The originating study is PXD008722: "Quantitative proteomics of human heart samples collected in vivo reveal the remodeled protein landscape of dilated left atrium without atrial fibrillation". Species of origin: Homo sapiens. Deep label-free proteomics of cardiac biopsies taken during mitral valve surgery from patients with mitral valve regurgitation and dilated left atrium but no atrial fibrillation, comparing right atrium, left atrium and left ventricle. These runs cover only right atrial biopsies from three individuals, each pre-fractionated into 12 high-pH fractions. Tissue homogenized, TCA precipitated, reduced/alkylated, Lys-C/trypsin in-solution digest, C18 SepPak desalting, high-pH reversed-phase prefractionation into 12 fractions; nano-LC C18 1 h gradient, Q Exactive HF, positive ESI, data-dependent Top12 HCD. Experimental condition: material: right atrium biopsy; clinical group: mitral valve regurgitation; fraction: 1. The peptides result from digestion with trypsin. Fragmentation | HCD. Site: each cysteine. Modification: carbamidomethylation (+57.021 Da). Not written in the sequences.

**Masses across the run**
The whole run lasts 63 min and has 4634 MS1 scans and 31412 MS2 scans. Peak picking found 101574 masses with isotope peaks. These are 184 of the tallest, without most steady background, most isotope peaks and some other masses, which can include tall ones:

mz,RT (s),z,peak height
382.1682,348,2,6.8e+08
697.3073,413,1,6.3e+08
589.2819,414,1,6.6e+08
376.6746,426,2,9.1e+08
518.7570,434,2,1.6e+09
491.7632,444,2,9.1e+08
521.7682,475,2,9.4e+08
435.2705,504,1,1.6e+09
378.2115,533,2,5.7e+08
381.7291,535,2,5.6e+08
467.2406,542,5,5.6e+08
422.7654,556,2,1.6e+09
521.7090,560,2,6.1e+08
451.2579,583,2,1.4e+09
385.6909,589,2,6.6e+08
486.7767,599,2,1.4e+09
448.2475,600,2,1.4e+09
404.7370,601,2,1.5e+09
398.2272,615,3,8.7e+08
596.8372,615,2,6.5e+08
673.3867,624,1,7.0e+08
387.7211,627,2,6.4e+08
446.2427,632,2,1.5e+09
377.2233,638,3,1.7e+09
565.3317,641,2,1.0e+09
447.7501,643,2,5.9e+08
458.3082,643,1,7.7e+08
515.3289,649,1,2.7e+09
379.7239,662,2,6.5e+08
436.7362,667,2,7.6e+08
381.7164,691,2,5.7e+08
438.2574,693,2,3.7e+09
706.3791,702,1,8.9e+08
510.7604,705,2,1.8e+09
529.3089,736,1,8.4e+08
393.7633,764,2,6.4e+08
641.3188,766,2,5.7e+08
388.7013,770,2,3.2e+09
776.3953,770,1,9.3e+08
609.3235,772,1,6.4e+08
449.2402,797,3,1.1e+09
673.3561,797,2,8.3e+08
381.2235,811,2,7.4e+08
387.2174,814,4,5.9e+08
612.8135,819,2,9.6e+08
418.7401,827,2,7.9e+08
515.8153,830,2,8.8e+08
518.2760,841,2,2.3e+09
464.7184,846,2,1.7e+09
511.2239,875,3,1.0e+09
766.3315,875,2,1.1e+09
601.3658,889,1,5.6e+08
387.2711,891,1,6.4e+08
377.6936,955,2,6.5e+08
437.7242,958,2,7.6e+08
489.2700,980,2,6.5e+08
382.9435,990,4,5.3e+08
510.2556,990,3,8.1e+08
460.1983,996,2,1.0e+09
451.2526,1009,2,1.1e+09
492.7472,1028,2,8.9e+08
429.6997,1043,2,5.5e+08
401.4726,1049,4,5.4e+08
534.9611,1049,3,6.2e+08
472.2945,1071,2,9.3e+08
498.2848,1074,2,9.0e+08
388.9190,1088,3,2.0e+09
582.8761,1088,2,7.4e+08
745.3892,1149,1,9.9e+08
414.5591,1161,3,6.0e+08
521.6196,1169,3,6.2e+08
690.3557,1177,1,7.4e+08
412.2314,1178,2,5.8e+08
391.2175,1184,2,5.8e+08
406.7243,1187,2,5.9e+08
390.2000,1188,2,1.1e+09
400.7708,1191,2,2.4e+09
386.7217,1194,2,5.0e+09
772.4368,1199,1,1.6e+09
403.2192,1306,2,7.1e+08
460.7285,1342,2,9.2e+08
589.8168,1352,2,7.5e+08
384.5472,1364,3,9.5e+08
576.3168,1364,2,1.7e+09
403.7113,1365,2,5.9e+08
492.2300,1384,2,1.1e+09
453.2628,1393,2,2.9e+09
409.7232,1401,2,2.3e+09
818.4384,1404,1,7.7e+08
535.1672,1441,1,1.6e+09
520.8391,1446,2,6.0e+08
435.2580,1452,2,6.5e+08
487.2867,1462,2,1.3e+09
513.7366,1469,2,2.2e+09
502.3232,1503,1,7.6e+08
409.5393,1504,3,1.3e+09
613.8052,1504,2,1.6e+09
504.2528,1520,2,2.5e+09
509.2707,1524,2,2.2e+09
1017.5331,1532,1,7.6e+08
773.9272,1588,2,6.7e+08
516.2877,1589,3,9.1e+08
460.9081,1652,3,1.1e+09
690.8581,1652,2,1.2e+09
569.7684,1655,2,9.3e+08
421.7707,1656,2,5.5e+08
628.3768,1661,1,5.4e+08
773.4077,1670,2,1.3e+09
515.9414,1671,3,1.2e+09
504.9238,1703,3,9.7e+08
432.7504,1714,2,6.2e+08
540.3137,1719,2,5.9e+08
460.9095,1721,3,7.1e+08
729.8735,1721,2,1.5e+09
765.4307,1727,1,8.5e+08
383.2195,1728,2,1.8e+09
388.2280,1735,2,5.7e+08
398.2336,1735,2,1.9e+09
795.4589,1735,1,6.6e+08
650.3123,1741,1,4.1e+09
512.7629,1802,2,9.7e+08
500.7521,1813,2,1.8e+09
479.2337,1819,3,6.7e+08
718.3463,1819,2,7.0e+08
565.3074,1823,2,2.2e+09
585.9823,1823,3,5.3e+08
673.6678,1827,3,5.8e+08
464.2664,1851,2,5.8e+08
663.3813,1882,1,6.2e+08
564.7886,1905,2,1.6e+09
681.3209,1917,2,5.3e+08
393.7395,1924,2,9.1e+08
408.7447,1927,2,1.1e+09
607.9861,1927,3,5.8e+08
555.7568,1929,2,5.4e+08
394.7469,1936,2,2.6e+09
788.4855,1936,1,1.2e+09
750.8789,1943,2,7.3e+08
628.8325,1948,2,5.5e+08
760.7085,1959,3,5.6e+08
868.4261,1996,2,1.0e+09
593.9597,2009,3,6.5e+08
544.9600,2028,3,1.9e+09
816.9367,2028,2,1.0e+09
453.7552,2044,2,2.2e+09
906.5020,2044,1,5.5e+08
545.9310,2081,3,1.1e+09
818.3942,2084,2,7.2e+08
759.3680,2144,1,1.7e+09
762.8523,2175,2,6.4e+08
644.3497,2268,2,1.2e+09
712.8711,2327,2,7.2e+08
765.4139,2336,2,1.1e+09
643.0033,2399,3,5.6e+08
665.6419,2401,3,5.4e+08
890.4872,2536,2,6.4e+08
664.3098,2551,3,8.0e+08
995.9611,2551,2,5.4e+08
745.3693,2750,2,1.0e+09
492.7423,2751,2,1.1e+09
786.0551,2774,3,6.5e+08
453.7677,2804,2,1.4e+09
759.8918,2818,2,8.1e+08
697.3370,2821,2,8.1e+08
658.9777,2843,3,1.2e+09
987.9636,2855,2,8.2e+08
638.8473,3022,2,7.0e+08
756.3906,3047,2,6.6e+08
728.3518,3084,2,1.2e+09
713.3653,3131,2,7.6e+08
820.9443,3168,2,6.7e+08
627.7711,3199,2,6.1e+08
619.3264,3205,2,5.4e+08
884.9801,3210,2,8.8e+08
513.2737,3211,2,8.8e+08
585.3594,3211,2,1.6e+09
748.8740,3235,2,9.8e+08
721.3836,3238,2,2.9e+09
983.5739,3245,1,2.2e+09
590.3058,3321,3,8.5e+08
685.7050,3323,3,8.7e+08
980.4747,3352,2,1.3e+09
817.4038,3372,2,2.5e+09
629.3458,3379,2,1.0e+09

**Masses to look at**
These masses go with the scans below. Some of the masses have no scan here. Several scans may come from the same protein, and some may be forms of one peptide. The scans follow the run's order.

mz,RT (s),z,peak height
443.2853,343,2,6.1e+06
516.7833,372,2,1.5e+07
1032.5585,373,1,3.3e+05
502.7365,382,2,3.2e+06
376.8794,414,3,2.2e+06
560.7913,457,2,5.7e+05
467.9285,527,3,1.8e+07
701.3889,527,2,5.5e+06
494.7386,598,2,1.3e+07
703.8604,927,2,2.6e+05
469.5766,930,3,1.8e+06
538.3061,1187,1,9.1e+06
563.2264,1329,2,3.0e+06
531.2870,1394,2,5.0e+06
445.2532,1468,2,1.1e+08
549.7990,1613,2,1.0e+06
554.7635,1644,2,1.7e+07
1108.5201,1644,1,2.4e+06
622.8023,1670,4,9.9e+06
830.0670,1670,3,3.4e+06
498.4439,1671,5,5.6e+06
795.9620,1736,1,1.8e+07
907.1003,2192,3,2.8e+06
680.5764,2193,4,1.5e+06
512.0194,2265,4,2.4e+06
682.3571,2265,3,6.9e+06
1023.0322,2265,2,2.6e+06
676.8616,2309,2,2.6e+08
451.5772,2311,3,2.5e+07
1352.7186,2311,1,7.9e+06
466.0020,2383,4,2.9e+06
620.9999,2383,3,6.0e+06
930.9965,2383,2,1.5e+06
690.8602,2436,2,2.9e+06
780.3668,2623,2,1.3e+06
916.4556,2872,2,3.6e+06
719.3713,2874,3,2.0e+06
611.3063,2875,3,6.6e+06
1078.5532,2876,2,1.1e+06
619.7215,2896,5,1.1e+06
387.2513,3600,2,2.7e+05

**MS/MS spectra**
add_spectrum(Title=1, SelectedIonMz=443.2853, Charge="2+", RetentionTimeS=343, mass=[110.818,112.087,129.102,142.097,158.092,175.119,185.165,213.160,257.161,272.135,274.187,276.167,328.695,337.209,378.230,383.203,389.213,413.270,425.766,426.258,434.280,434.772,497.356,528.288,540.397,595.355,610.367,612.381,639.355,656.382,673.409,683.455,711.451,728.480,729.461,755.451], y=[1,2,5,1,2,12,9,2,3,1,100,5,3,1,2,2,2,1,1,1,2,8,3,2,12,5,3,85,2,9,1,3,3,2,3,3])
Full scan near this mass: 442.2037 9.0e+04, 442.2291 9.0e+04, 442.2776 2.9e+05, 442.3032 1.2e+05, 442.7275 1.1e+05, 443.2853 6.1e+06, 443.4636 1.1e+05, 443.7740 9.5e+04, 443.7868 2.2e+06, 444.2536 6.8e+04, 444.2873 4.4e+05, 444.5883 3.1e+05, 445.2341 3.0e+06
Top candidate: LVKRDVR
Chance of being right: 95%
Other candidates: none close
Assigned peaks: imm(R-NH3) 112.087; y1-NH3 158.092; y1 175.119; a2 185.165; b2 213.160; y2-NH3 257.161; int(RD) 272.135; y2 274.187; y5-NH3(2+) 328.695; y5(2+) 337.209; y6-NH3(2+) 378.230; y3 389.213; precursor-H2O(2+) 434.280; precursor-NH3(2+) 434.772; b4 497.356; y4-NH3 528.288; b5-NH3 595.355; b5 612.381; y5-NH3 656.382; y5 673.409; a6 683.455; b6 711.451; y6-NH3 755.451

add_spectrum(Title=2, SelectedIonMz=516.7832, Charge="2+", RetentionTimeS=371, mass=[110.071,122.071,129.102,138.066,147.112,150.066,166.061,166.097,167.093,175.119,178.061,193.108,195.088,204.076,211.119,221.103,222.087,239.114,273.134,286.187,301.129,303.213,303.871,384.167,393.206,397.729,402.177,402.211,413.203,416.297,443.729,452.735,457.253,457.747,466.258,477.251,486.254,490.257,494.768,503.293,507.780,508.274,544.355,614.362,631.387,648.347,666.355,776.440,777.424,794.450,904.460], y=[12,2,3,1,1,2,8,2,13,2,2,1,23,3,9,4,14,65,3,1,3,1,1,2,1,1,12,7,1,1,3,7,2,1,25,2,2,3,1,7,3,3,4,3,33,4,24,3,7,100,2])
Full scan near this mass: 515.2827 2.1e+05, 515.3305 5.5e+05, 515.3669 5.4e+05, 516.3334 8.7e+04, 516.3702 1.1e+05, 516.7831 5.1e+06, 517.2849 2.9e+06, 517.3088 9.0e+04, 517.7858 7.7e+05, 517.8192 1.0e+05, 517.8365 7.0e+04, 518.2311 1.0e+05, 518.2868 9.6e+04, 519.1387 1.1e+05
Top candidate: THYSQLRK
Chance of being right: 99%
Other candidates: none close
Assigned peaks: imm(H) 110.071; y1-H2O 129.102; y1 147.112; a2 211.119; b2-H2O 221.103; b2 239.114; int(HY-CO) 273.134; y2-NH3 286.187; int(HY) 301.129; y2 303.213; b3-H2O 384.167; y6(2+) 397.729; b3 402.177; y3 416.297; b7(2+) 443.729; y7-H2O(2+) 457.253; y7-NH3(2+) 457.747; y7(2+) 466.258; precursor-H2O(2+) 507.780; precursor-NH3(2+) 508.274; y4 544.355; y5-NH3 614.362; y5 631.387; y6-H2O 776.440; y6-NH3 777.424; y6 794.450

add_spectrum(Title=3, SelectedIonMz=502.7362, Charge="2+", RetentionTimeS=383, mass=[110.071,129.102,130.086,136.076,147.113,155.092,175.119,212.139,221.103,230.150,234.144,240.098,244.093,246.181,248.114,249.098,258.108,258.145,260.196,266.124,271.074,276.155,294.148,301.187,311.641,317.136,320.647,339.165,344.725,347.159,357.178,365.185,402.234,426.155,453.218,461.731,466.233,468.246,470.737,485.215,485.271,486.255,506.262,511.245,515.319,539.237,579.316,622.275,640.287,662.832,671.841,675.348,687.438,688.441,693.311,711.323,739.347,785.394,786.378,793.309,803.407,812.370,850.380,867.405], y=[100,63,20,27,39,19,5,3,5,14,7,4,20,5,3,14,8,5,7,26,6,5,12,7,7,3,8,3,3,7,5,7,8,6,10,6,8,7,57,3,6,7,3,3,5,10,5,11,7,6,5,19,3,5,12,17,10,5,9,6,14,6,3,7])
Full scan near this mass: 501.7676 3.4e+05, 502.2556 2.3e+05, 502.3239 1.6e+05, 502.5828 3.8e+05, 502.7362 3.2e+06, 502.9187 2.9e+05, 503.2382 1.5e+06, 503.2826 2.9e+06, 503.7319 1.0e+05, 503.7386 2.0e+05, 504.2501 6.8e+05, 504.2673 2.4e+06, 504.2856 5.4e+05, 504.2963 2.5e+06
Top candidate: HQCITAM[Oxidation]K
Chance of being right: 99%
Other candidates: none close
Assigned peaks: imm(H) 110.071; y1-H2O 129.102; y1-NH3 130.086; y1 147.113; y2-CH4SO 230.150; b2-H2O 248.114; b2-NH3 249.098; b2 266.124; y2 294.148; y3-CH4SO 301.187; b5-H2O(2+) 311.641; b5(2+) 320.647; b6-H2O(2+) 347.159; y3 365.185; y4-CH4SO 402.234; b3 426.155; y4 466.233; precursor-CH4SO(2+) 470.737; a4 511.245; y5-CH4SO 515.319; b4 539.237; y5 579.316; b5-H2O 622.275; b5 640.287; y6-CH4SO 675.348; b6-H2O 693.311; b6 711.323; y6 739.347; y7-CH4SO 803.407; y7-NH3 850.380; y7 867.405

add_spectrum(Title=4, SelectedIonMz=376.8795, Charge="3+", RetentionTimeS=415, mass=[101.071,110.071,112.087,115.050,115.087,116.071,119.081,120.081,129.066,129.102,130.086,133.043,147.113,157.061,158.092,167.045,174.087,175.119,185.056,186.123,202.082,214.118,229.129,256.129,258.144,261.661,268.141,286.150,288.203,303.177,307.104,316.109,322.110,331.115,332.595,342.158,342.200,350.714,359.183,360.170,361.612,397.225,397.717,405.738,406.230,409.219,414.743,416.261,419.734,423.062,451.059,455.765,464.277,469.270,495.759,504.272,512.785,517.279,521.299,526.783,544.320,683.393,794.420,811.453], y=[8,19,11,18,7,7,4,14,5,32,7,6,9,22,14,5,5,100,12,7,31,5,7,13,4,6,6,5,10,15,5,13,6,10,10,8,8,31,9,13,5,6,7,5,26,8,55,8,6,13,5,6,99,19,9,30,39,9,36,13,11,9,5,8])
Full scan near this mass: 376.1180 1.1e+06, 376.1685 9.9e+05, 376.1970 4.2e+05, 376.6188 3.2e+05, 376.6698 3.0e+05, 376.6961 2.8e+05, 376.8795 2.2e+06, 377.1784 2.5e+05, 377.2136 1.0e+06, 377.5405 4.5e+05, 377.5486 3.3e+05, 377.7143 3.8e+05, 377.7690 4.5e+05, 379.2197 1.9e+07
Top candidate: SNVQRQQIR
Chance of being right: 99%
Other candidates: none close
Assigned peaks: imm(Q) 101.071; imm(R-NH3) 112.087; y1-NH3 158.092; a2 174.087; y1 175.119; b2-NH3 185.056; int(NV-CO) 186.123; b2 202.082; int(NV) 214.118; y2 288.203; y5-NH3(2+) 342.200; y5(2+) 350.714; y6-NH3(2+) 406.230; y6(2+) 414.743; y3 416.261; y7-NH3(2+) 455.765; y7(2+) 464.277; y8-NH3(2+) 512.785; y8(2+) 521.299; y4 544.320; y5-NH3 683.393; y6-NH3 811.453

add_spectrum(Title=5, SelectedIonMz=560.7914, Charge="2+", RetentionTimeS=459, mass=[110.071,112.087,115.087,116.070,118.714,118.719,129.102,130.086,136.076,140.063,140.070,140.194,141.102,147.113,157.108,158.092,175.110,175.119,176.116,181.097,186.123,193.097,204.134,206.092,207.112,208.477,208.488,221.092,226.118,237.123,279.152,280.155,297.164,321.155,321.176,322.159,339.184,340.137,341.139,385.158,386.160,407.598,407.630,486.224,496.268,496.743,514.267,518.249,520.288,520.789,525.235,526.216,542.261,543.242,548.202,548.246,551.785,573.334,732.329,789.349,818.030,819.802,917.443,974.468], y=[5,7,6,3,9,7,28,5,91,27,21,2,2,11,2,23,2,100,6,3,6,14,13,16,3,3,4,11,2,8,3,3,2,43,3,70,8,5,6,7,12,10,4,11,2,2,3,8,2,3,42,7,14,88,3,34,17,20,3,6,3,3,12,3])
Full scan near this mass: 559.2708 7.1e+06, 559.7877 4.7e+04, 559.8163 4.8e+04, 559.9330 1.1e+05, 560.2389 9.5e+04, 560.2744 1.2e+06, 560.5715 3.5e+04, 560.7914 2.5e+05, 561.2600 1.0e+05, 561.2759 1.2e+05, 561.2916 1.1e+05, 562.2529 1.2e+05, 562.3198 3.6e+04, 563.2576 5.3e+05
Top candidate: ERFDPSGKGK
Chance of being right: 90%
Other candidates: none close
Assigned peaks: imm(R-NH3) 112.087; y1-H2O 129.102; y1-NH3 130.086; y1 147.113; y2-H2O 186.123; y2 204.134; y9(2+) 496.268; b4 548.246; precursor-H2O(2+) 551.785; y6 573.334; b6 732.329; b7 789.349; b8 917.443; b9 974.468

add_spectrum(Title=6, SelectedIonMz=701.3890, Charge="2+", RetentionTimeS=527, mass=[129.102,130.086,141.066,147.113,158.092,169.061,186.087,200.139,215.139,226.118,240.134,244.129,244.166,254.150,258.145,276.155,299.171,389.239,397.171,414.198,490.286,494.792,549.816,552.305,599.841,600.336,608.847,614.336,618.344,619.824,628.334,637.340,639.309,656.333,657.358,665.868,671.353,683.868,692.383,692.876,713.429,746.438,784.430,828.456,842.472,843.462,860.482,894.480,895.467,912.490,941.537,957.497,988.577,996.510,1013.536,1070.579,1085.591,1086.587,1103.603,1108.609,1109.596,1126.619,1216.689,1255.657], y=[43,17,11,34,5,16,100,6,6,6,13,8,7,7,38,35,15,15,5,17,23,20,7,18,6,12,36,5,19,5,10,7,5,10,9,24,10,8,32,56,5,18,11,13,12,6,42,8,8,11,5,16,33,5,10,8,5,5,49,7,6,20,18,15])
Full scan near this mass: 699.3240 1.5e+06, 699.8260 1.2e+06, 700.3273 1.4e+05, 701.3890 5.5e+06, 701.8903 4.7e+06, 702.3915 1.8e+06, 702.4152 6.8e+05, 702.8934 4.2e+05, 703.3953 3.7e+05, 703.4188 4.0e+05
Top candidate: ANLDKNKQTLEK
Chance of being right: 99%
Other candidates: none close
Assigned peaks: y1-H2O 129.102; y1-NH3 130.086; y1 147.113; a2 158.092; b2-NH3 169.061; b2 186.087; int(TL) 215.139; int(DK) 244.129; y2-H2O 258.145; y2 276.155; b3 299.171; y3 389.239; b4-NH3 397.171; b4 414.198; y4 490.286; y8(2+) 494.792; y9(2+) 552.305; y10-H2O(2+) 599.841; y5-H2O 600.336; y10(2+) 608.847; y5 618.344; b11-NH3(2+) 619.824; b11(2+) 628.334; b6-NH3 639.309; b6 656.333; y11-NH3(2+) 657.358; y11(2+) 665.868; precursor-H2O(2+) 692.383; precursor-NH3(2+) 692.876; y6 746.438; b7 784.430; y7-H2O 842.472; y7-NH3 843.462; y7 860.482; b8-H2O 894.480; b8-NH3 895.467; b8 912.490; y8 988.577; b9-NH3 996.510; b9 1013.536; y9-H2O 1085.591; y9-NH3 1086.587; y9 1103.603; b10-H2O 1108.609; b10-NH3 1109.596; b10 1126.619; y10 1216.689; b11 1255.657

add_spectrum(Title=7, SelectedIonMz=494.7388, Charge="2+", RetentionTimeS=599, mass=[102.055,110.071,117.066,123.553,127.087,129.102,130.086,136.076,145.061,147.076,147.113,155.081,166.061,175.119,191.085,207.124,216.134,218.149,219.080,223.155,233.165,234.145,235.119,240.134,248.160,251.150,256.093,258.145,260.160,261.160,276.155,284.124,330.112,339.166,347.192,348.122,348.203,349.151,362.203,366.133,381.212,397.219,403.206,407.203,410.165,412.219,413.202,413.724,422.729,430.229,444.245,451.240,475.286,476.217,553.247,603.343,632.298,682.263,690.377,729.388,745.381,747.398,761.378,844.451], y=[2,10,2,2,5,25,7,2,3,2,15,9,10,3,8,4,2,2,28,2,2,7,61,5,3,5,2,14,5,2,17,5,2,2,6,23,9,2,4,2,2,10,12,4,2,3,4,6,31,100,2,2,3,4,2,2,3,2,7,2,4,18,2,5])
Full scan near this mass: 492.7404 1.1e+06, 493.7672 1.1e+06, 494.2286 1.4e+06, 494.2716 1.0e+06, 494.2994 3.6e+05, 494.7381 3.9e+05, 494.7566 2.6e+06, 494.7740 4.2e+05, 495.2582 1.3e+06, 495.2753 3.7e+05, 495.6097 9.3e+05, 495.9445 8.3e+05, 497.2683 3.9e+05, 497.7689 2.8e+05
Top candidate: HQCITAMK
Chance of being right: 45%
Other candidates: TREYYEK (5%); something else (50%)
Assigned peaks for the leading candidate: imm(H) 110.071; y1-H2O 129.102; y1-NH3 130.086; y1 147.113
Probably co-isolated: SGPGSQLNTK (2+), giving b2 145.061; y2 248.160; y3 362.203; y4 475.286; y5 603.343; y6 690.377; y7 747.398; y8 844.451

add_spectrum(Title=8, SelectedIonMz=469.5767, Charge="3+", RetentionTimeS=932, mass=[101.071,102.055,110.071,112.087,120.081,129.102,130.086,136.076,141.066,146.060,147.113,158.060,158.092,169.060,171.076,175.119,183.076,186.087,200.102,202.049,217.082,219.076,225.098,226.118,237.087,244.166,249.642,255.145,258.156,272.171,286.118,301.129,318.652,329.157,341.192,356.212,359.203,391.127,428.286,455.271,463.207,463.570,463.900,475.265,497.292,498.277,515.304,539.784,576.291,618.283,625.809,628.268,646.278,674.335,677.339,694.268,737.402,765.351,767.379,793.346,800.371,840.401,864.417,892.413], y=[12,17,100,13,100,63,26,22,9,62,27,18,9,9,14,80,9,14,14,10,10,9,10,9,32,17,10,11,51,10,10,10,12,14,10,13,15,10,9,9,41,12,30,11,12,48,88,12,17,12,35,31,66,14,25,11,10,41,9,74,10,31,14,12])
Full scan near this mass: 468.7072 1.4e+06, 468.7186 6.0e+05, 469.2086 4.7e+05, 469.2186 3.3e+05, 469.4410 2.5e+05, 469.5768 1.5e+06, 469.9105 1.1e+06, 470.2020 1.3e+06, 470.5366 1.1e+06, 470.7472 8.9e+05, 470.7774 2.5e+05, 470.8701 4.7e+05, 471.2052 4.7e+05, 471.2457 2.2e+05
Top candidate: RGN[Deamidated]ETSFVPSRR
Chance of being right: 99%
Other candidates: none close
Assigned peaks: imm(E) 102.055; imm(R-NH3) 112.087; imm(F) 120.081; y1-NH3 158.092; y1 175.119; y4-NH3(2+) 249.642; y4(2+) 258.156; b3 329.157; int(PSR) 341.192; precursor-H2O(3+) 463.570; precursor-NH3(3+) 463.900; y8(2+) 475.265; y4-H2O 497.292; y4-NH3 498.277; y4 515.304; y9(2+) 539.784; a6 618.283; y11(2+) 625.809; b6-H2O 628.268; b6 646.278; a7 765.351; b7 793.346; a8 864.417; b8 892.413

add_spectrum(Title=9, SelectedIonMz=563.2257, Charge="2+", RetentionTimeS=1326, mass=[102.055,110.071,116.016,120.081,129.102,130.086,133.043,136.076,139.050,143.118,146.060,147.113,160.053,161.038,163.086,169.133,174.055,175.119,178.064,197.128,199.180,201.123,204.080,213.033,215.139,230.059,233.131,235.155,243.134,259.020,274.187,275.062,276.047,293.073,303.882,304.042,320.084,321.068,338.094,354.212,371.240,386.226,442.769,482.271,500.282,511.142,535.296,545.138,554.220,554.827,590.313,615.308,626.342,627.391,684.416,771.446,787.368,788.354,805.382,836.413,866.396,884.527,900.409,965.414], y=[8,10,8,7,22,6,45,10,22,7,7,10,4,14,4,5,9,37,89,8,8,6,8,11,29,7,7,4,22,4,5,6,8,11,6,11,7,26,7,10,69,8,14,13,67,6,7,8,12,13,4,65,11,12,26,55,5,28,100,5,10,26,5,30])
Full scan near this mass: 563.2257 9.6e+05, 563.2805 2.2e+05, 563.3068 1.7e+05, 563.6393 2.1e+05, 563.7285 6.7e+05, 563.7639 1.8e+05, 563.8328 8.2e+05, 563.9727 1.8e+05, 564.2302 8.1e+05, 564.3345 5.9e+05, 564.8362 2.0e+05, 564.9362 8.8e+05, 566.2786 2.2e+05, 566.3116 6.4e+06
Top candidate: CCW[Trp->Kynurenin]DEPVR
Chance of being right: 90%
Other candidates: none close
Assigned peaks: imm(E) 102.055; a1 133.043; int(PV-CO) 169.133; y1 175.119; int(PV) 197.128; y2 274.187; a2 293.073; b2 321.068; y3-NH3 354.212; y3 371.240; y4-H2O 482.271; y4 500.282; b3 511.142; precursor-H2O(2+) 554.220; y5 615.308; y6-H2O 787.368; y6-NH3 788.354; y6 805.382; y7 965.414

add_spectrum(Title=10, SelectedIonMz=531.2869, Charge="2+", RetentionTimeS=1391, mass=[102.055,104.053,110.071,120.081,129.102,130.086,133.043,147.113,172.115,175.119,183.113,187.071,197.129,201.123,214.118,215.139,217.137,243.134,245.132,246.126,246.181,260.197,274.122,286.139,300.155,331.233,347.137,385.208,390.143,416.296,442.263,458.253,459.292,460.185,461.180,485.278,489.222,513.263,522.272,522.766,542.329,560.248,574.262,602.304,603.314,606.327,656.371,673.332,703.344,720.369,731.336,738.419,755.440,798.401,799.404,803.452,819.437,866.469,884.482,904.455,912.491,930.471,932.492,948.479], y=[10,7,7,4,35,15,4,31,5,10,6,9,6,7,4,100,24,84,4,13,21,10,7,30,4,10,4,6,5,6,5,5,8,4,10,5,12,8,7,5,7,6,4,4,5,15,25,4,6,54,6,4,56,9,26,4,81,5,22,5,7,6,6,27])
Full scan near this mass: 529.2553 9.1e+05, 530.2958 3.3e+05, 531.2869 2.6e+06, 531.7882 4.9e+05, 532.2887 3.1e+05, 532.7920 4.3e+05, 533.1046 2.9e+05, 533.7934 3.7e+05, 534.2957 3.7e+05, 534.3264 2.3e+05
Top candidate: LEVNM[Oxidation]QALK
Chance of being right: 99%
Other candidates: none close
Assigned peaks: imm(E) 102.055; imm(M) 104.053; y1-H2O 129.102; y1-NH3 130.086; y1 147.113; int(VN) 214.118; a2 215.139; b2 243.134; y2 260.197; y3 331.233; int(M[Oxidation]QA) 347.137; int(NM[Oxidation]Q) 390.143; y4-NH3 442.263; y4 459.292; int(NM[Oxidation]QA) 461.180; y5-CH4SO 542.329; y5 606.327; y6-CH4SO 656.371; y6-NH3 703.344; y6 720.369; b6 731.336; y7-CH4SO 755.440; y7 819.437; y8-CH4SO 884.482; y8-H2O 930.471; y8 948.479

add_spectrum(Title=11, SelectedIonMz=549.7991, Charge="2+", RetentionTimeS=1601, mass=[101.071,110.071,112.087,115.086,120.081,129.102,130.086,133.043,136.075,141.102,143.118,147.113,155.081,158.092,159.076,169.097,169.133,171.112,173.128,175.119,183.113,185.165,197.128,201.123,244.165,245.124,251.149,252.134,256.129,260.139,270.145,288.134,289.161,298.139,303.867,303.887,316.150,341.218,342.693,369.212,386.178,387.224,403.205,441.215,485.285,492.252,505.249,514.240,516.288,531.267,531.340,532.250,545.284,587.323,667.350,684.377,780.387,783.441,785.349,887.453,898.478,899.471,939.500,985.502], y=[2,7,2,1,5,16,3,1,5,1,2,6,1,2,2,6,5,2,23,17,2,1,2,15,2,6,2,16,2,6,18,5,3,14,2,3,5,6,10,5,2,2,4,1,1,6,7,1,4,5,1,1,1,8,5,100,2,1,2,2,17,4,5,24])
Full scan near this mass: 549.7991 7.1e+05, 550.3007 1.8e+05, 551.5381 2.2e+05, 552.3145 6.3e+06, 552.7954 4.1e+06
Top candidate: ISS[Formyl]VPAINNR
Chance of being right: 90%
Other candidates: none close
Assigned peaks: imm(R-NH3) 112.087; int(PA-CO) 141.102; y1-NH3 158.092; int(PA) 169.097; int(VP-CO) 169.133; a2 173.128; y1 175.119; b2-H2O 183.113; int(VP) 197.128; b2 201.123; y2 289.161; b3-H2O 298.139; b3 316.150; y6(2+) 342.693; y3-NH3 386.178; y3 403.205; y4 516.288; y5 587.323; y6-NH3 667.350; y6 684.377; y7 783.441; y8 898.478; y9 985.502

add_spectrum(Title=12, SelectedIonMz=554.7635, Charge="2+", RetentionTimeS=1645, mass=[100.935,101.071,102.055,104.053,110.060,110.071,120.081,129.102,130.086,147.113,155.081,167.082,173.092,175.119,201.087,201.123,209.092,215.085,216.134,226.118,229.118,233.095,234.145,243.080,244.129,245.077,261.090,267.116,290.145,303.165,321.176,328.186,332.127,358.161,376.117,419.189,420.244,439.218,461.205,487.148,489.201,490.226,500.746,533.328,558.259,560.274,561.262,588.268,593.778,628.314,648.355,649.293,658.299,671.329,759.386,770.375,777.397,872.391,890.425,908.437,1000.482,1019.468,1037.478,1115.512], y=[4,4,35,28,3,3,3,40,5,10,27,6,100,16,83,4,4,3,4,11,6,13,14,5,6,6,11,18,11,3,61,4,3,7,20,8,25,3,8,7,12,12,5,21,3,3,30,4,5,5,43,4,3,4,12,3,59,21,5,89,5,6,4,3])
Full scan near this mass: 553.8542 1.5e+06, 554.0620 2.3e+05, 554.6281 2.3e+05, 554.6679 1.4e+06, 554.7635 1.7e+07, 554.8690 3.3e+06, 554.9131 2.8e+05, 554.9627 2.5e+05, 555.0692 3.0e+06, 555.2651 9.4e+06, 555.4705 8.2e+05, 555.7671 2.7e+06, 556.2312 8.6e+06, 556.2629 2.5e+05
Top candidate: AEMEDLVSSK
Chance of being right: 99%
Other candidates: none close
Assigned peaks: imm(E) 102.055; imm(M) 104.053; y1-H2O 129.102; y1-NH3 130.086; y1 147.113; a2 173.092; b2 201.087; int(DL-CO) 201.123; y2-H2O 216.134; int(DL) 229.118; int(EM-CO) 233.095; y2 234.145; int(EM-H2O) 243.080; int(ED) 245.077; int(EM) 261.090; y3-H2O 303.165; y3 321.176; int(DLV) 328.186; b3 332.127; int(EDL) 358.161; int(MED) 376.117; y4 420.244; int(MEDL) 489.201; y5 533.328; y6 648.355; y7-H2O 759.386; y7 777.397; y8-H2O 890.425; y8 908.437; y9-H2O 1019.468; y9 1037.478

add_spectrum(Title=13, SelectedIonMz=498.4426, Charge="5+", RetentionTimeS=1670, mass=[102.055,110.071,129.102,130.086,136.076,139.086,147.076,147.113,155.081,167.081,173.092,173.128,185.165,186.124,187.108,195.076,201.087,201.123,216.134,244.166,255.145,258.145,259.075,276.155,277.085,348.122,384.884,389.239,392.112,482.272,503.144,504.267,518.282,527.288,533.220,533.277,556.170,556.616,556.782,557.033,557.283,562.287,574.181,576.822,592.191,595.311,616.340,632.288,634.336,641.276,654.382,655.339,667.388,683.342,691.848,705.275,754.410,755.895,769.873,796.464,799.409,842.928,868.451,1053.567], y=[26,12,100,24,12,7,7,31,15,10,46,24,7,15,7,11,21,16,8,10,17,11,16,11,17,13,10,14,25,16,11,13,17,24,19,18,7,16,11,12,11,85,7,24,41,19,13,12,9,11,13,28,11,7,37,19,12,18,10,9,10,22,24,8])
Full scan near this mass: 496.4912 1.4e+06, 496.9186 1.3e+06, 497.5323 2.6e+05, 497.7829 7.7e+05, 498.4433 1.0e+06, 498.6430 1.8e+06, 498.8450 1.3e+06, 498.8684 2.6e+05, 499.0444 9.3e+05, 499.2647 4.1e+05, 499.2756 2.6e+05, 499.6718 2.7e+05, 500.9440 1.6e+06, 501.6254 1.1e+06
Top candidate: AEM[Oxidation]EDLVSSKDDVGKNVHELEK
Chance of being right: 99%
Other candidates: none close
Assigned peaks: imm(E) 102.055; imm(H) 110.071; y1-H2O 129.102; y1-NH3 130.086; y1 147.113; a2 173.092; int(GK) 186.124; int(VS) 187.108; b2 201.087; int(SK) 216.134; y2-H2O 258.145; int(EM[Oxidation]-H2O) 259.075; y2 276.155; int(EM[Oxidation]) 277.085; b3 348.122; y10(3+) 384.884; y3 389.239; int(M[Oxidation]ED) 392.112; y13(3+) 504.267; y4 518.282; y9(2+) 527.288; y14(3+) 533.277; y15(3+) 562.287; b5-H2O 574.181; y10(2+) 576.822; b5 592.191; y16(3+) 595.311; y11(2+) 634.336; b6-CH4SO 641.276; y5 655.339; y12(2+) 691.848; b6 705.275; y6 754.410; y13(2+) 755.895; y14(2+) 799.409; y15(2+) 842.928; y7 868.451; y9 1053.567

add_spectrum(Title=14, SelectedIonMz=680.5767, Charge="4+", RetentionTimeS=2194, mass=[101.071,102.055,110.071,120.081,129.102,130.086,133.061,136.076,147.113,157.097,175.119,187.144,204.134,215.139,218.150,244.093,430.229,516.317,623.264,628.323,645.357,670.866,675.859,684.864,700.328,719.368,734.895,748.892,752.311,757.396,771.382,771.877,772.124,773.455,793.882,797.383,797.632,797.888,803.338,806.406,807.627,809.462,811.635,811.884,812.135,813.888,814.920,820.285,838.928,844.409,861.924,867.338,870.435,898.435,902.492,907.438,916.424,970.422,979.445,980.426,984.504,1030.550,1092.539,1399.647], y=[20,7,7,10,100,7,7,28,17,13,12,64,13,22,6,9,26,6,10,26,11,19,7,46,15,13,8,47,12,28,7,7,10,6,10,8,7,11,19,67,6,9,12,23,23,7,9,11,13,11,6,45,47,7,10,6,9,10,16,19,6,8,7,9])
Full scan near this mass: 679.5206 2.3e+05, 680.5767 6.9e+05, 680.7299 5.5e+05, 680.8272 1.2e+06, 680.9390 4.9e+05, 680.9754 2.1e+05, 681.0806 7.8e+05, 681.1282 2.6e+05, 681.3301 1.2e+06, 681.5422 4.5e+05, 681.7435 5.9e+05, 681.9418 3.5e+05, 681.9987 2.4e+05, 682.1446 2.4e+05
Top candidate: LRQLEEERNSLQDQLDEEM[Oxidation]EAK
Chance of being right: 90%
Other candidates: none close
Assigned peaks: imm(Q) 101.071; imm(E) 102.055; y1-H2O 129.102; y1-NH3 130.086; y1 147.113; y2 218.150; y4-CH4SO 430.229; y5 623.264; b10(2+) 628.323; b11-H2O(2+) 675.859; b11(2+) 684.864; b12(2+) 748.892; y6 752.311; b13-NH3(2+) 797.888; y7-CH4SO 803.338; b13(2+) 806.406; b14-NH3(2+) 861.924; y7 867.338; b14(2+) 870.435; y8-CH4SO 916.424; y8 980.426

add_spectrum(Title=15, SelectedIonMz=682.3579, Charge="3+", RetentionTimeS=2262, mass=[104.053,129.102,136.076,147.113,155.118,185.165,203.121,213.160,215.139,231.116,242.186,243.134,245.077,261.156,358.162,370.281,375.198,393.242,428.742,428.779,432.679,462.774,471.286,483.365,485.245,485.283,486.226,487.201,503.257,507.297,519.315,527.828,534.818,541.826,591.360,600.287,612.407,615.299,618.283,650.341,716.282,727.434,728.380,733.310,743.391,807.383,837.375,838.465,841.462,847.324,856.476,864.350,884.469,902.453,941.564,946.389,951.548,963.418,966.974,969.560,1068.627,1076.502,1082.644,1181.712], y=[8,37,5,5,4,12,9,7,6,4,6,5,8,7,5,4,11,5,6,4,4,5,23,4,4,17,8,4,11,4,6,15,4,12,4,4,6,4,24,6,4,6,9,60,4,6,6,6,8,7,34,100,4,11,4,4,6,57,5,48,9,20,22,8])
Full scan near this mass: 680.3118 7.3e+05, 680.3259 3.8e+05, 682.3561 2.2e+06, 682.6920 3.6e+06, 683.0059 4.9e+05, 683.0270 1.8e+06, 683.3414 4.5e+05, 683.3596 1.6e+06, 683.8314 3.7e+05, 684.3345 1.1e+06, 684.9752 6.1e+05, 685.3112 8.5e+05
Top candidate: IKKLEDEILVMDDQNNK
Chance of being right: 99%
Other candidates: none close
Assigned peaks: imm(M) 104.053; y1-H2O 129.102; y1 147.113; int(LV-CO) 185.165; int(VM-CO) 203.121; int(LV) 213.160; int(LE-CO) 215.139; int(VM) 231.116; b2 242.186; int(LE) 243.134; int(ED) 245.077; y2 261.156; int(LED) 358.162; b3 370.281; y3 375.198; b7(2+) 428.742; y7(2+) 432.679; b4 483.365; y4-H2O 485.245; b8(2+) 485.283; y4-NH3 486.226; int(LEDE) 487.201; y4 503.257; b9(2+) 541.826; b10(2+) 591.360; b5 612.407; y5 618.283; y6-NH3 716.282; b6 727.434; y6 733.310; b7-H2O 838.465; y7-NH3 847.324; b7 856.476; y7 864.350; a8 941.564; y8-NH3 946.389; b8-H2O 951.548; y8 963.418; b8 969.560; y9 1076.502; b9 1082.644; b10 1181.712

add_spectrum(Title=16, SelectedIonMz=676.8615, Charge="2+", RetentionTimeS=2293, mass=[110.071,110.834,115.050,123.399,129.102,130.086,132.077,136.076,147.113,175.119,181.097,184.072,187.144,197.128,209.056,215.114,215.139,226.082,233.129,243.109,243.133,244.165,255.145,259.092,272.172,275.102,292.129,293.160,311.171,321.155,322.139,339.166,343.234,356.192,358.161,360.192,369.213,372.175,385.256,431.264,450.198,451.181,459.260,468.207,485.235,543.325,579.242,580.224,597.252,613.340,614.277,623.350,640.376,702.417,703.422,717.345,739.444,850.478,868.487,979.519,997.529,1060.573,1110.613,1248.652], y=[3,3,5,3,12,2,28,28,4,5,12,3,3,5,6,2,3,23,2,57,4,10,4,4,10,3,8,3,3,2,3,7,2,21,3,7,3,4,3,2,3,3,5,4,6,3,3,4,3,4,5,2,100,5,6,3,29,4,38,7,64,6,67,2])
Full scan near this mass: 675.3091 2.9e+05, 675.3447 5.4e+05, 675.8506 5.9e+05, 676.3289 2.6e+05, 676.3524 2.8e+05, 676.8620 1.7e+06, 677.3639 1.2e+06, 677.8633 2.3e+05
Top candidate: NQLEEVPSALPR
Chance of being right: 99%
Other candidates: none close
Assigned peaks: y1 175.119; int(VP) 197.128; a2 215.114; int(LE-CO) 215.139; b2-NH3 226.082; b2 243.109; int(LE) 243.133; y2-NH3 255.145; int(EE) 259.092; y2 272.172; b3-NH3 339.166; b3 356.192; int(EEV) 358.161; int(PSAL) 369.213; int(LEE) 372.175; y3 385.256; b4-NH3 468.207; b4 485.235; y5 543.325; b5-NH3 597.252; b5 614.277; y6-NH3 623.350; y6 640.376; y7 739.444; y8-H2O 850.478; y8 868.487; y9-H2O 979.519; y9 997.529; y10 1110.613

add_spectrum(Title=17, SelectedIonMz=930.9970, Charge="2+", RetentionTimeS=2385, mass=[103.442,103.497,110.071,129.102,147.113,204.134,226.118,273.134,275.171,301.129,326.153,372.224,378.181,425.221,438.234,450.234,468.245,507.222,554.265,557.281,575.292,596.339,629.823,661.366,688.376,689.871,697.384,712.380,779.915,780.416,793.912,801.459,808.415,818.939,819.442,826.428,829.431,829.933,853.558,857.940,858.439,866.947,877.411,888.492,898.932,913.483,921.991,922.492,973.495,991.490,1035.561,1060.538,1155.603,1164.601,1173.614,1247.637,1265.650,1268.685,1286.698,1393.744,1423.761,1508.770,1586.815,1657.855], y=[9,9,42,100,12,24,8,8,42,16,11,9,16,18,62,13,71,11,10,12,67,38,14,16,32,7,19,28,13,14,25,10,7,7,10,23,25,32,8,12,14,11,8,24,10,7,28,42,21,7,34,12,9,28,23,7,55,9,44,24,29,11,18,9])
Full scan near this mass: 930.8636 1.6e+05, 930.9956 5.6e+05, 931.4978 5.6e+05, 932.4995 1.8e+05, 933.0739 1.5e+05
Top candidate: [Gln->pyro-Glu]-QLKDKTEFSIIHYAGK
Chance of being right: 99%
Other candidates: none close
Assigned peaks: imm(H) 110.071; y1-H2O 129.102; y1 147.113; y2 204.134; int(HY-CO) 273.134; y3 275.171; int(HY) 301.129; int(KDK) 372.224; y4 438.234; b4-H2O 450.234; b4 468.245; y5 575.292; b5 596.339; y6 688.376; b6 697.384; b12(2+) 712.380; b13(2+) 793.912; y7 801.459; b7-H2O 808.415; y14(2+) 818.939; y14(2+) isotope 819.442; b7 826.428; b14(2+) 829.431; b14(2+) isotope 829.933; b15(2+) 857.940; b15(2+) isotope 858.439; y8 888.492; precursor-H2O(2+) 921.991; precursor-H2O(2+) isotope 922.492; b8 973.495; y9 1035.561; b10-H2O 1155.603; y10 1164.601; b10 1173.614; y11-H2O 1247.637; y11 1265.650; b11-H2O 1268.685; b11 1286.698; y12 1393.744; b12 1423.761; y13 1508.770; b13 1586.815; b14 1657.855

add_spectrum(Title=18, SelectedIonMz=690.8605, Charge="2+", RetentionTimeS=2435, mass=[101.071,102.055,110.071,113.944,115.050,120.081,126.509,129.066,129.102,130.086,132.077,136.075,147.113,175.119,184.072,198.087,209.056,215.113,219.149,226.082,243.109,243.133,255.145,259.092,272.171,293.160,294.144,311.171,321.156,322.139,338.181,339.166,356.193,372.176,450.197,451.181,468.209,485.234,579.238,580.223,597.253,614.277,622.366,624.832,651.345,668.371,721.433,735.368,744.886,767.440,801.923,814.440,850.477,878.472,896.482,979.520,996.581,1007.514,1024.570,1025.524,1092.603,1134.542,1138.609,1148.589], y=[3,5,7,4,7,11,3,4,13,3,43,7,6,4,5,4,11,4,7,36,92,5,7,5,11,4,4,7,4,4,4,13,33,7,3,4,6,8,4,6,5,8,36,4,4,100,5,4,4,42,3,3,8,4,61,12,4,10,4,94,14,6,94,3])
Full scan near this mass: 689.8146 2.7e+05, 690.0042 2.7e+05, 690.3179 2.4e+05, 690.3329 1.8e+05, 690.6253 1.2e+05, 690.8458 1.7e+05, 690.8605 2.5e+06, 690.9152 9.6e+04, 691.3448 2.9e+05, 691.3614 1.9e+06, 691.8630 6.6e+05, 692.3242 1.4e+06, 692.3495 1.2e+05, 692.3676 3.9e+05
Compared with scan 16, the neutral mass is about 28.00 Da heavier. Recurring here: scan 16's b2, b3, b4, b5, y1 and y2. Shifted by that mass: scan 16's y6 to 668.371, y7 to 767.440, y8 to 896.482, y9 to 1025.524, y10 to 1138.609.
Top candidate: NQLEEVPS[Formyl]ALPR
Chance of being right: 85%
Other candidates: something else (15%)
Assigned peaks: imm(Q) 101.071; imm(E) 102.055; y1 175.119; a2 215.113; b2-NH3 226.082; b2 243.109; int(LE) 243.133; y2-NH3 255.145; int(EE) 259.092; y2 272.171; b3-H2O 338.181; b3-NH3 339.166; b3 356.193; int(LEE) 372.176; b4-NH3 468.209; b4 485.234; b5-NH3 597.253; b5 614.277; y11-H2O(2+) 624.832; y6-NH3 651.345; y6 668.371; y7 767.440; y8-H2O 878.472; y8 896.482; y9-H2O 1007.514; y9 1025.524; y10 1138.609

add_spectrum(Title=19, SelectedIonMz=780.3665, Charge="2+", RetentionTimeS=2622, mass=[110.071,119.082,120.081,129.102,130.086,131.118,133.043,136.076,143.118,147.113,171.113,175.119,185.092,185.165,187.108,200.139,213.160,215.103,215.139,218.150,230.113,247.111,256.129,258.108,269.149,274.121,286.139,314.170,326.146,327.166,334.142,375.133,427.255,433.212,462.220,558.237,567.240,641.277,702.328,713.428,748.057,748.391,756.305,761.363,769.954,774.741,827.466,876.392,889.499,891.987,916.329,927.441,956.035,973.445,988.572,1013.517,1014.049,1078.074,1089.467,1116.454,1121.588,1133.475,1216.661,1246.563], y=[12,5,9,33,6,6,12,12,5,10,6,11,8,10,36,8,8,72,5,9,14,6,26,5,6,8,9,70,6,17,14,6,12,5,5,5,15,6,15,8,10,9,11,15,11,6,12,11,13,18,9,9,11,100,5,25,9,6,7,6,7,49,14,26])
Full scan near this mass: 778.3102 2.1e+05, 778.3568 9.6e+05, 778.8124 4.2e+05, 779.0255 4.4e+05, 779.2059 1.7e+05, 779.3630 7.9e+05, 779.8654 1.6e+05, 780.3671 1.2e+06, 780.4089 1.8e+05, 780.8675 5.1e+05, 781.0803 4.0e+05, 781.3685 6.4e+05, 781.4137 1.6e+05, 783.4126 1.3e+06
Top candidate: DVVICPDAS[Formyl]LEDAK
Chance of being right: 85%
Other candidates: something else (15%)
Assigned peaks: y1-H2O 129.102; y1-NH3 130.086; imm(C(cam)) 133.043; y1 147.113; int(VI-CO) 185.165; a2 187.108; y2-H2O 200.139; int(VI) 213.160; b2 215.103; y2 218.150; int(IC) 274.121; b3 314.170; b4 427.255; y4 462.220; y10-H2O(2+) 558.237; y10(2+) 567.240; int(PDAS[Formyl]LE) 641.277; y7 761.363; y8 876.392; y9 973.445; y10-NH3 1116.454; y10 1133.475; y11 1246.563

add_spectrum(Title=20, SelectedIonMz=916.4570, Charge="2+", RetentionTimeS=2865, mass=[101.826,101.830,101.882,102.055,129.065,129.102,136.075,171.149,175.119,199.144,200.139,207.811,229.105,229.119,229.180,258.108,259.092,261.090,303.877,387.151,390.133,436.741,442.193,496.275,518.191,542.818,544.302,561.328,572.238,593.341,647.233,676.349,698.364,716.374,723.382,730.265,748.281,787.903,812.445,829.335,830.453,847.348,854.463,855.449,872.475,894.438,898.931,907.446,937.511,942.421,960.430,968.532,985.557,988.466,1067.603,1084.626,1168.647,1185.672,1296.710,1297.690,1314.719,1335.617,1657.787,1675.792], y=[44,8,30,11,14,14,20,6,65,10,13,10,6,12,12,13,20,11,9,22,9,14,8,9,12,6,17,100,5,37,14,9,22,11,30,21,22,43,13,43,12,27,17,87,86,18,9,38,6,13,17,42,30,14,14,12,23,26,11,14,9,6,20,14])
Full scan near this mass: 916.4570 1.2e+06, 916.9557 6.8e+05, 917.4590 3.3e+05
Top candidate: GAEEMETVIPVDVMRR
Chance of being right: 99%
Other candidates: none close
Assigned peaks: imm(E) 102.055; b2 129.065; y1 175.119; b3 258.108; int(EE) 259.092; int(EM) 261.090; b4 387.151; int(EEM) 390.133; b5 518.191; y9(2+) 542.818; y4-NH3 544.302; y4 561.328; y10(2+) 593.341; b6 647.233; y5 676.349; int(PVDVMR) 698.364; y12(2+) 723.382; b7-H2O 730.265; b7 748.281; y13(2+) 787.903; b8-H2O 829.335; b8 847.348; y7-H2O 854.463; y7-NH3 855.449; y7 872.475; precursor-H2O(2+) 907.446; b9-H2O 942.421; b9 960.430; y8-NH3 968.532; y8 985.557; y9-NH3 1067.603; y9 1084.626; y10-NH3 1168.647; y10 1185.672; y11-H2O 1296.710; y11-NH3 1297.690; y11 1314.719; b15 1657.787

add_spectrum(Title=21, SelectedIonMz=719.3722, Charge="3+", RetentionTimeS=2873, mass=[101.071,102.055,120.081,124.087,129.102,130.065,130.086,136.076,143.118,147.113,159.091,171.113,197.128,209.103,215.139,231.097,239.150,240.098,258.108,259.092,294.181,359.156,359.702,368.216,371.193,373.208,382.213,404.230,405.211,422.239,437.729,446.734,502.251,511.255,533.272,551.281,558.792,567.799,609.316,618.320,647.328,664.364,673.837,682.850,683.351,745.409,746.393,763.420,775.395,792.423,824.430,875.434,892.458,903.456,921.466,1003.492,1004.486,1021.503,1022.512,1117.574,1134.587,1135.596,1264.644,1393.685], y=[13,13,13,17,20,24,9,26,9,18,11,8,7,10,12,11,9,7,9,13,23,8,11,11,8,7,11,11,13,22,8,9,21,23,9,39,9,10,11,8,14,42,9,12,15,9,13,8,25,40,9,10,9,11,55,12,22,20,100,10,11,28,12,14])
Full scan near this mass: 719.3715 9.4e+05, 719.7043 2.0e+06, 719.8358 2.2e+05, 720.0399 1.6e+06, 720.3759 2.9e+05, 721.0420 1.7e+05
Top candidate: QKHAQAVEELTEQLEQFK
Chance of being right: 99%
Other candidates: none close
Assigned peaks: a1 101.071; imm(E) 102.055; b2-H2O(2+) 120.081; y1-H2O 129.102; y1-NH3 130.086; int(AV-CO) 143.118; y1 147.113; int(AV) 171.113; int(LT-H2O) 197.128; int(HA) 209.103; int(LT) 215.139; int(TE) 231.097; b2-H2O 239.150; int(EQ-H2O) 240.098; int(EQ) 258.108; int(EE) 259.092; y2 294.181; int(TEQ) 359.156; int(EQL) 371.193; b7-H2O(2+) 373.208; b7(2+) 382.213; y3-H2O 404.230; y3-NH3 405.211; y3 422.239; b8-H2O(2+) 437.729; b8(2+) 446.734; b9-H2O(2+) 502.251; b9(2+) 511.255; y4-H2O 533.272; y4 551.281; b10-H2O(2+) 558.792; b10(2+) 567.799; b11-H2O(2+) 609.316; b11(2+) 618.320; b6-NH3 647.328; b12-H2O(2+) 673.837; b7-H2O 745.409; b7-NH3 746.393; b7 763.420; y6-NH3 775.395; y6 792.423; b8-NH3 875.434; b8 892.458; y7-H2O 903.456; y7 921.466; b9-H2O 1003.492; b9-NH3 1004.486; b9 1021.503; y8 1022.512; b10 1134.587; y9 1135.596; y10 1264.644; y11 1393.685

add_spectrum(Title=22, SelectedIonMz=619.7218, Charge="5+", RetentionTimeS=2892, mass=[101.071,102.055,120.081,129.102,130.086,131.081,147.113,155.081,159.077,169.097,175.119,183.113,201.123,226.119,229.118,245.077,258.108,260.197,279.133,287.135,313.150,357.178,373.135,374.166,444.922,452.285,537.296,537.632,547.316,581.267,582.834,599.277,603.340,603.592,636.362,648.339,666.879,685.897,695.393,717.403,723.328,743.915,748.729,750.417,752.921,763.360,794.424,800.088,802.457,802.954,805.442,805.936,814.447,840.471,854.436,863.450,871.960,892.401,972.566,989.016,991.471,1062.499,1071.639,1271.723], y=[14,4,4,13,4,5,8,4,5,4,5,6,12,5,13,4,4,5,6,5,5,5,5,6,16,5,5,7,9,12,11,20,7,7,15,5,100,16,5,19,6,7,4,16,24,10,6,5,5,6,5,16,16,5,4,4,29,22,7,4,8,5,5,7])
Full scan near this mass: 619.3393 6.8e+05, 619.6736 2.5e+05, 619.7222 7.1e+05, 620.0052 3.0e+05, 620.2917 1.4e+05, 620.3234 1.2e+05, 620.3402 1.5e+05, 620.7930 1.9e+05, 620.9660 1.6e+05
Top candidate: SAQSPGAPPGPGLEDEVATPAAPRPGFPAVPR isolated at M+1
Chance of being right: 90%
Other candidates: none close
Assigned peaks: imm(Q) 101.071; imm(E) 102.055; imm(F) 120.081; a2 131.081; int(PG) 155.081; b2 159.077; int(AP) 169.097; y1 175.119; int(EV-CO) 201.123; int(PGA) 226.119; int(EV) 229.118; int(ED) 245.077; b3 287.135; int(QSP) 313.150; b4 374.166; y13(3+) 444.922; y10(2+) 547.316; b7-H2O 581.267; y11(2+) 582.834; b7 599.277; y13(2+) 666.879; y14(2+) 717.403; y15-H2O(2+) 743.915; y22(3+) 748.729; y15(2+) 752.921; y24(3+) 800.088; y16(2+) 802.457; y16(2+) isotope 802.954; y8 840.471; y19(2+) 989.016

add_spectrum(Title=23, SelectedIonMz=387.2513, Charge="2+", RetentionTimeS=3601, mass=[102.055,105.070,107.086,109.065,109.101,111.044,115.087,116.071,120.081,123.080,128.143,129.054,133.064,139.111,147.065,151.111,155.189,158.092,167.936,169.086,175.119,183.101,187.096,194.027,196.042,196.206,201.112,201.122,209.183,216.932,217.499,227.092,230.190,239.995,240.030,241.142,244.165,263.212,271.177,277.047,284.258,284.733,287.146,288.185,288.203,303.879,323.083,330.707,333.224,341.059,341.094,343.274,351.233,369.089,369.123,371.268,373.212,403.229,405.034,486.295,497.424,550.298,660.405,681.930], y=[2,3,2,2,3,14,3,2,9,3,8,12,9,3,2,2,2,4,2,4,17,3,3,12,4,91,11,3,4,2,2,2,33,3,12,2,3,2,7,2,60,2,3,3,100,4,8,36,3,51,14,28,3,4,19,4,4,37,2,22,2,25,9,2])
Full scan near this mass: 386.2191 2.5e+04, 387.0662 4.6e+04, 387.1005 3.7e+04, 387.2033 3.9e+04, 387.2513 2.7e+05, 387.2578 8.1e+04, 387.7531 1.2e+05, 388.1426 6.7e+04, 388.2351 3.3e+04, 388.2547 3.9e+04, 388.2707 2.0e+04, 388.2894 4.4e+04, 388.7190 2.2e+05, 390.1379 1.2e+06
Top candidate: no confident match

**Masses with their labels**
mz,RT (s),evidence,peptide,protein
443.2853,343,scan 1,LVKRDVR,ACOT2 (or a close relative)
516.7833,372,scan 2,THYSQLRK,PLIN1
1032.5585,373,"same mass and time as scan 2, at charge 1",THYSQLRK,PLIN1
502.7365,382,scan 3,HQCITAM[Oxidation]K,NUP98
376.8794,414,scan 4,SNVQRQQIR,ANXA6
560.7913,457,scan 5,ERFDPSGKGK,TPPP
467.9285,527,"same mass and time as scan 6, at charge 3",ANLDKNKQTLEK,MYH11
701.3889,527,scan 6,ANLDKNKQTLEK,MYH11
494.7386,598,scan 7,HQCITAMK (only a guess),"NUP98, if the peptide is right"
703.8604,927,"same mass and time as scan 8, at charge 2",RGN[Deamidated]ETSFVPSRR,MYH11
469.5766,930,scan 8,RGN[Deamidated]ETSFVPSRR,MYH11
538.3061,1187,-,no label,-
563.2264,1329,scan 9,CCW[Trp->Kynurenin]DEPVR,ACOT2 (or a close relative)
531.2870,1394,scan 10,LEVNM[Oxidation]QALK,MYH11
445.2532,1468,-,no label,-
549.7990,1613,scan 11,ISS[Formyl]VPAINNR,PRELP
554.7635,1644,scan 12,AEMEDLVSSK,MYH11
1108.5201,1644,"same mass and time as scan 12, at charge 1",AEMEDLVSSK,MYH11
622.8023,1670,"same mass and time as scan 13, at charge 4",AEM[Oxidation]EDLVSSKDDVGKNVHELEK,MYH11
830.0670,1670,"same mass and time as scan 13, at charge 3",AEM[Oxidation]EDLVSSKDDVGKNVHELEK,MYH11
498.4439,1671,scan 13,AEM[Oxidation]EDLVSSKDDVGKNVHELEK,MYH11
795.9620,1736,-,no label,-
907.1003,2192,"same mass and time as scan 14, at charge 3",LRQLEEERNSLQDQLDEEM[Oxidation]EAK,MYH11
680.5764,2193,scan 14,LRQLEEERNSLQDQLDEEM[Oxidation]EAK,MYH11
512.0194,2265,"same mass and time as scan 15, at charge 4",IKKLEDEILVMDDQNNK,MYH11
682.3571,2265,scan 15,IKKLEDEILVMDDQNNK,MYH11
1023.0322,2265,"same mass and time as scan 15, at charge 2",IKKLEDEILVMDDQNNK,MYH11
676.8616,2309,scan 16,NQLEEVPSALPR,PRELP
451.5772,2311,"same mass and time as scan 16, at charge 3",NQLEEVPSALPR,PRELP
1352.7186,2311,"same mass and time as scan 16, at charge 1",NQLEEVPSALPR,PRELP
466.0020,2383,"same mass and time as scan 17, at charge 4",[Gln->pyro-Glu]-QLKDKTEFSIIHYAGK,MYH11
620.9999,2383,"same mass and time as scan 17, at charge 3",[Gln->pyro-Glu]-QLKDKTEFSIIHYAGK,MYH11
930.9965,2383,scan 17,[Gln->pyro-Glu]-QLKDKTEFSIIHYAGK,MYH11
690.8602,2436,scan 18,NQLEEVPS[Formyl]ALPR,PRELP
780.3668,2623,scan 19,DVVICPDAS[Formyl]LEDAK,PARK7
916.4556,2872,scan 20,GAEEMETVIPVDVMRR,PARK7
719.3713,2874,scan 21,QKHAQAVEELTEQLEQFK,MYH11
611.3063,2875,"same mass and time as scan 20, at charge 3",GAEEMETVIPVDVMRR,PARK7
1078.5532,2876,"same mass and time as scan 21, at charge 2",QKHAQAVEELTEQLEQFK,MYH11
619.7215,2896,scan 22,SAQSPGAPPGPGLEDEVATPAAPRPGFPAVPR isolated at M+1,PLIN1
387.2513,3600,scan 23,no label,-

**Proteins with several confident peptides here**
- Scans 1 and 9: 2 peptides of Acyl-coenzyme A thioesterase 2, mitochondrial (ACOT2, P49753). These scans cover residues 75-82 and 155-161 of its 483 residues. Each could also come from a close relative.
- Scans 2 and 22: 2 peptides of Perilipin-1 (PLIN1, O60240). These scans cover residues 458-489 and 513-520 of its 522 residues.
- Scans 6, 8, 10, 12, 13, 14, 15, 17 and 21: 9 peptides of Myosin-11 (MYH11, P35749). These scans cover residues 568-583, 980-996, 1199-1216, 1220-1231, 1338-1359, 1511-1532, 1565-1573 and 1930-1941 of its 1972 residues.
- Scans 11, 16 and 18: 2 peptides of Prolargin (PRELP, P51888). These scans cover residues 160-171 and 303-312 of its 382 residues.
- Scans 19 and 20: 2 peptides of Parkinson disease protein 7 (PARK7, Q99497). These scans cover residues 13-28 and 49-62 of its 189 residues.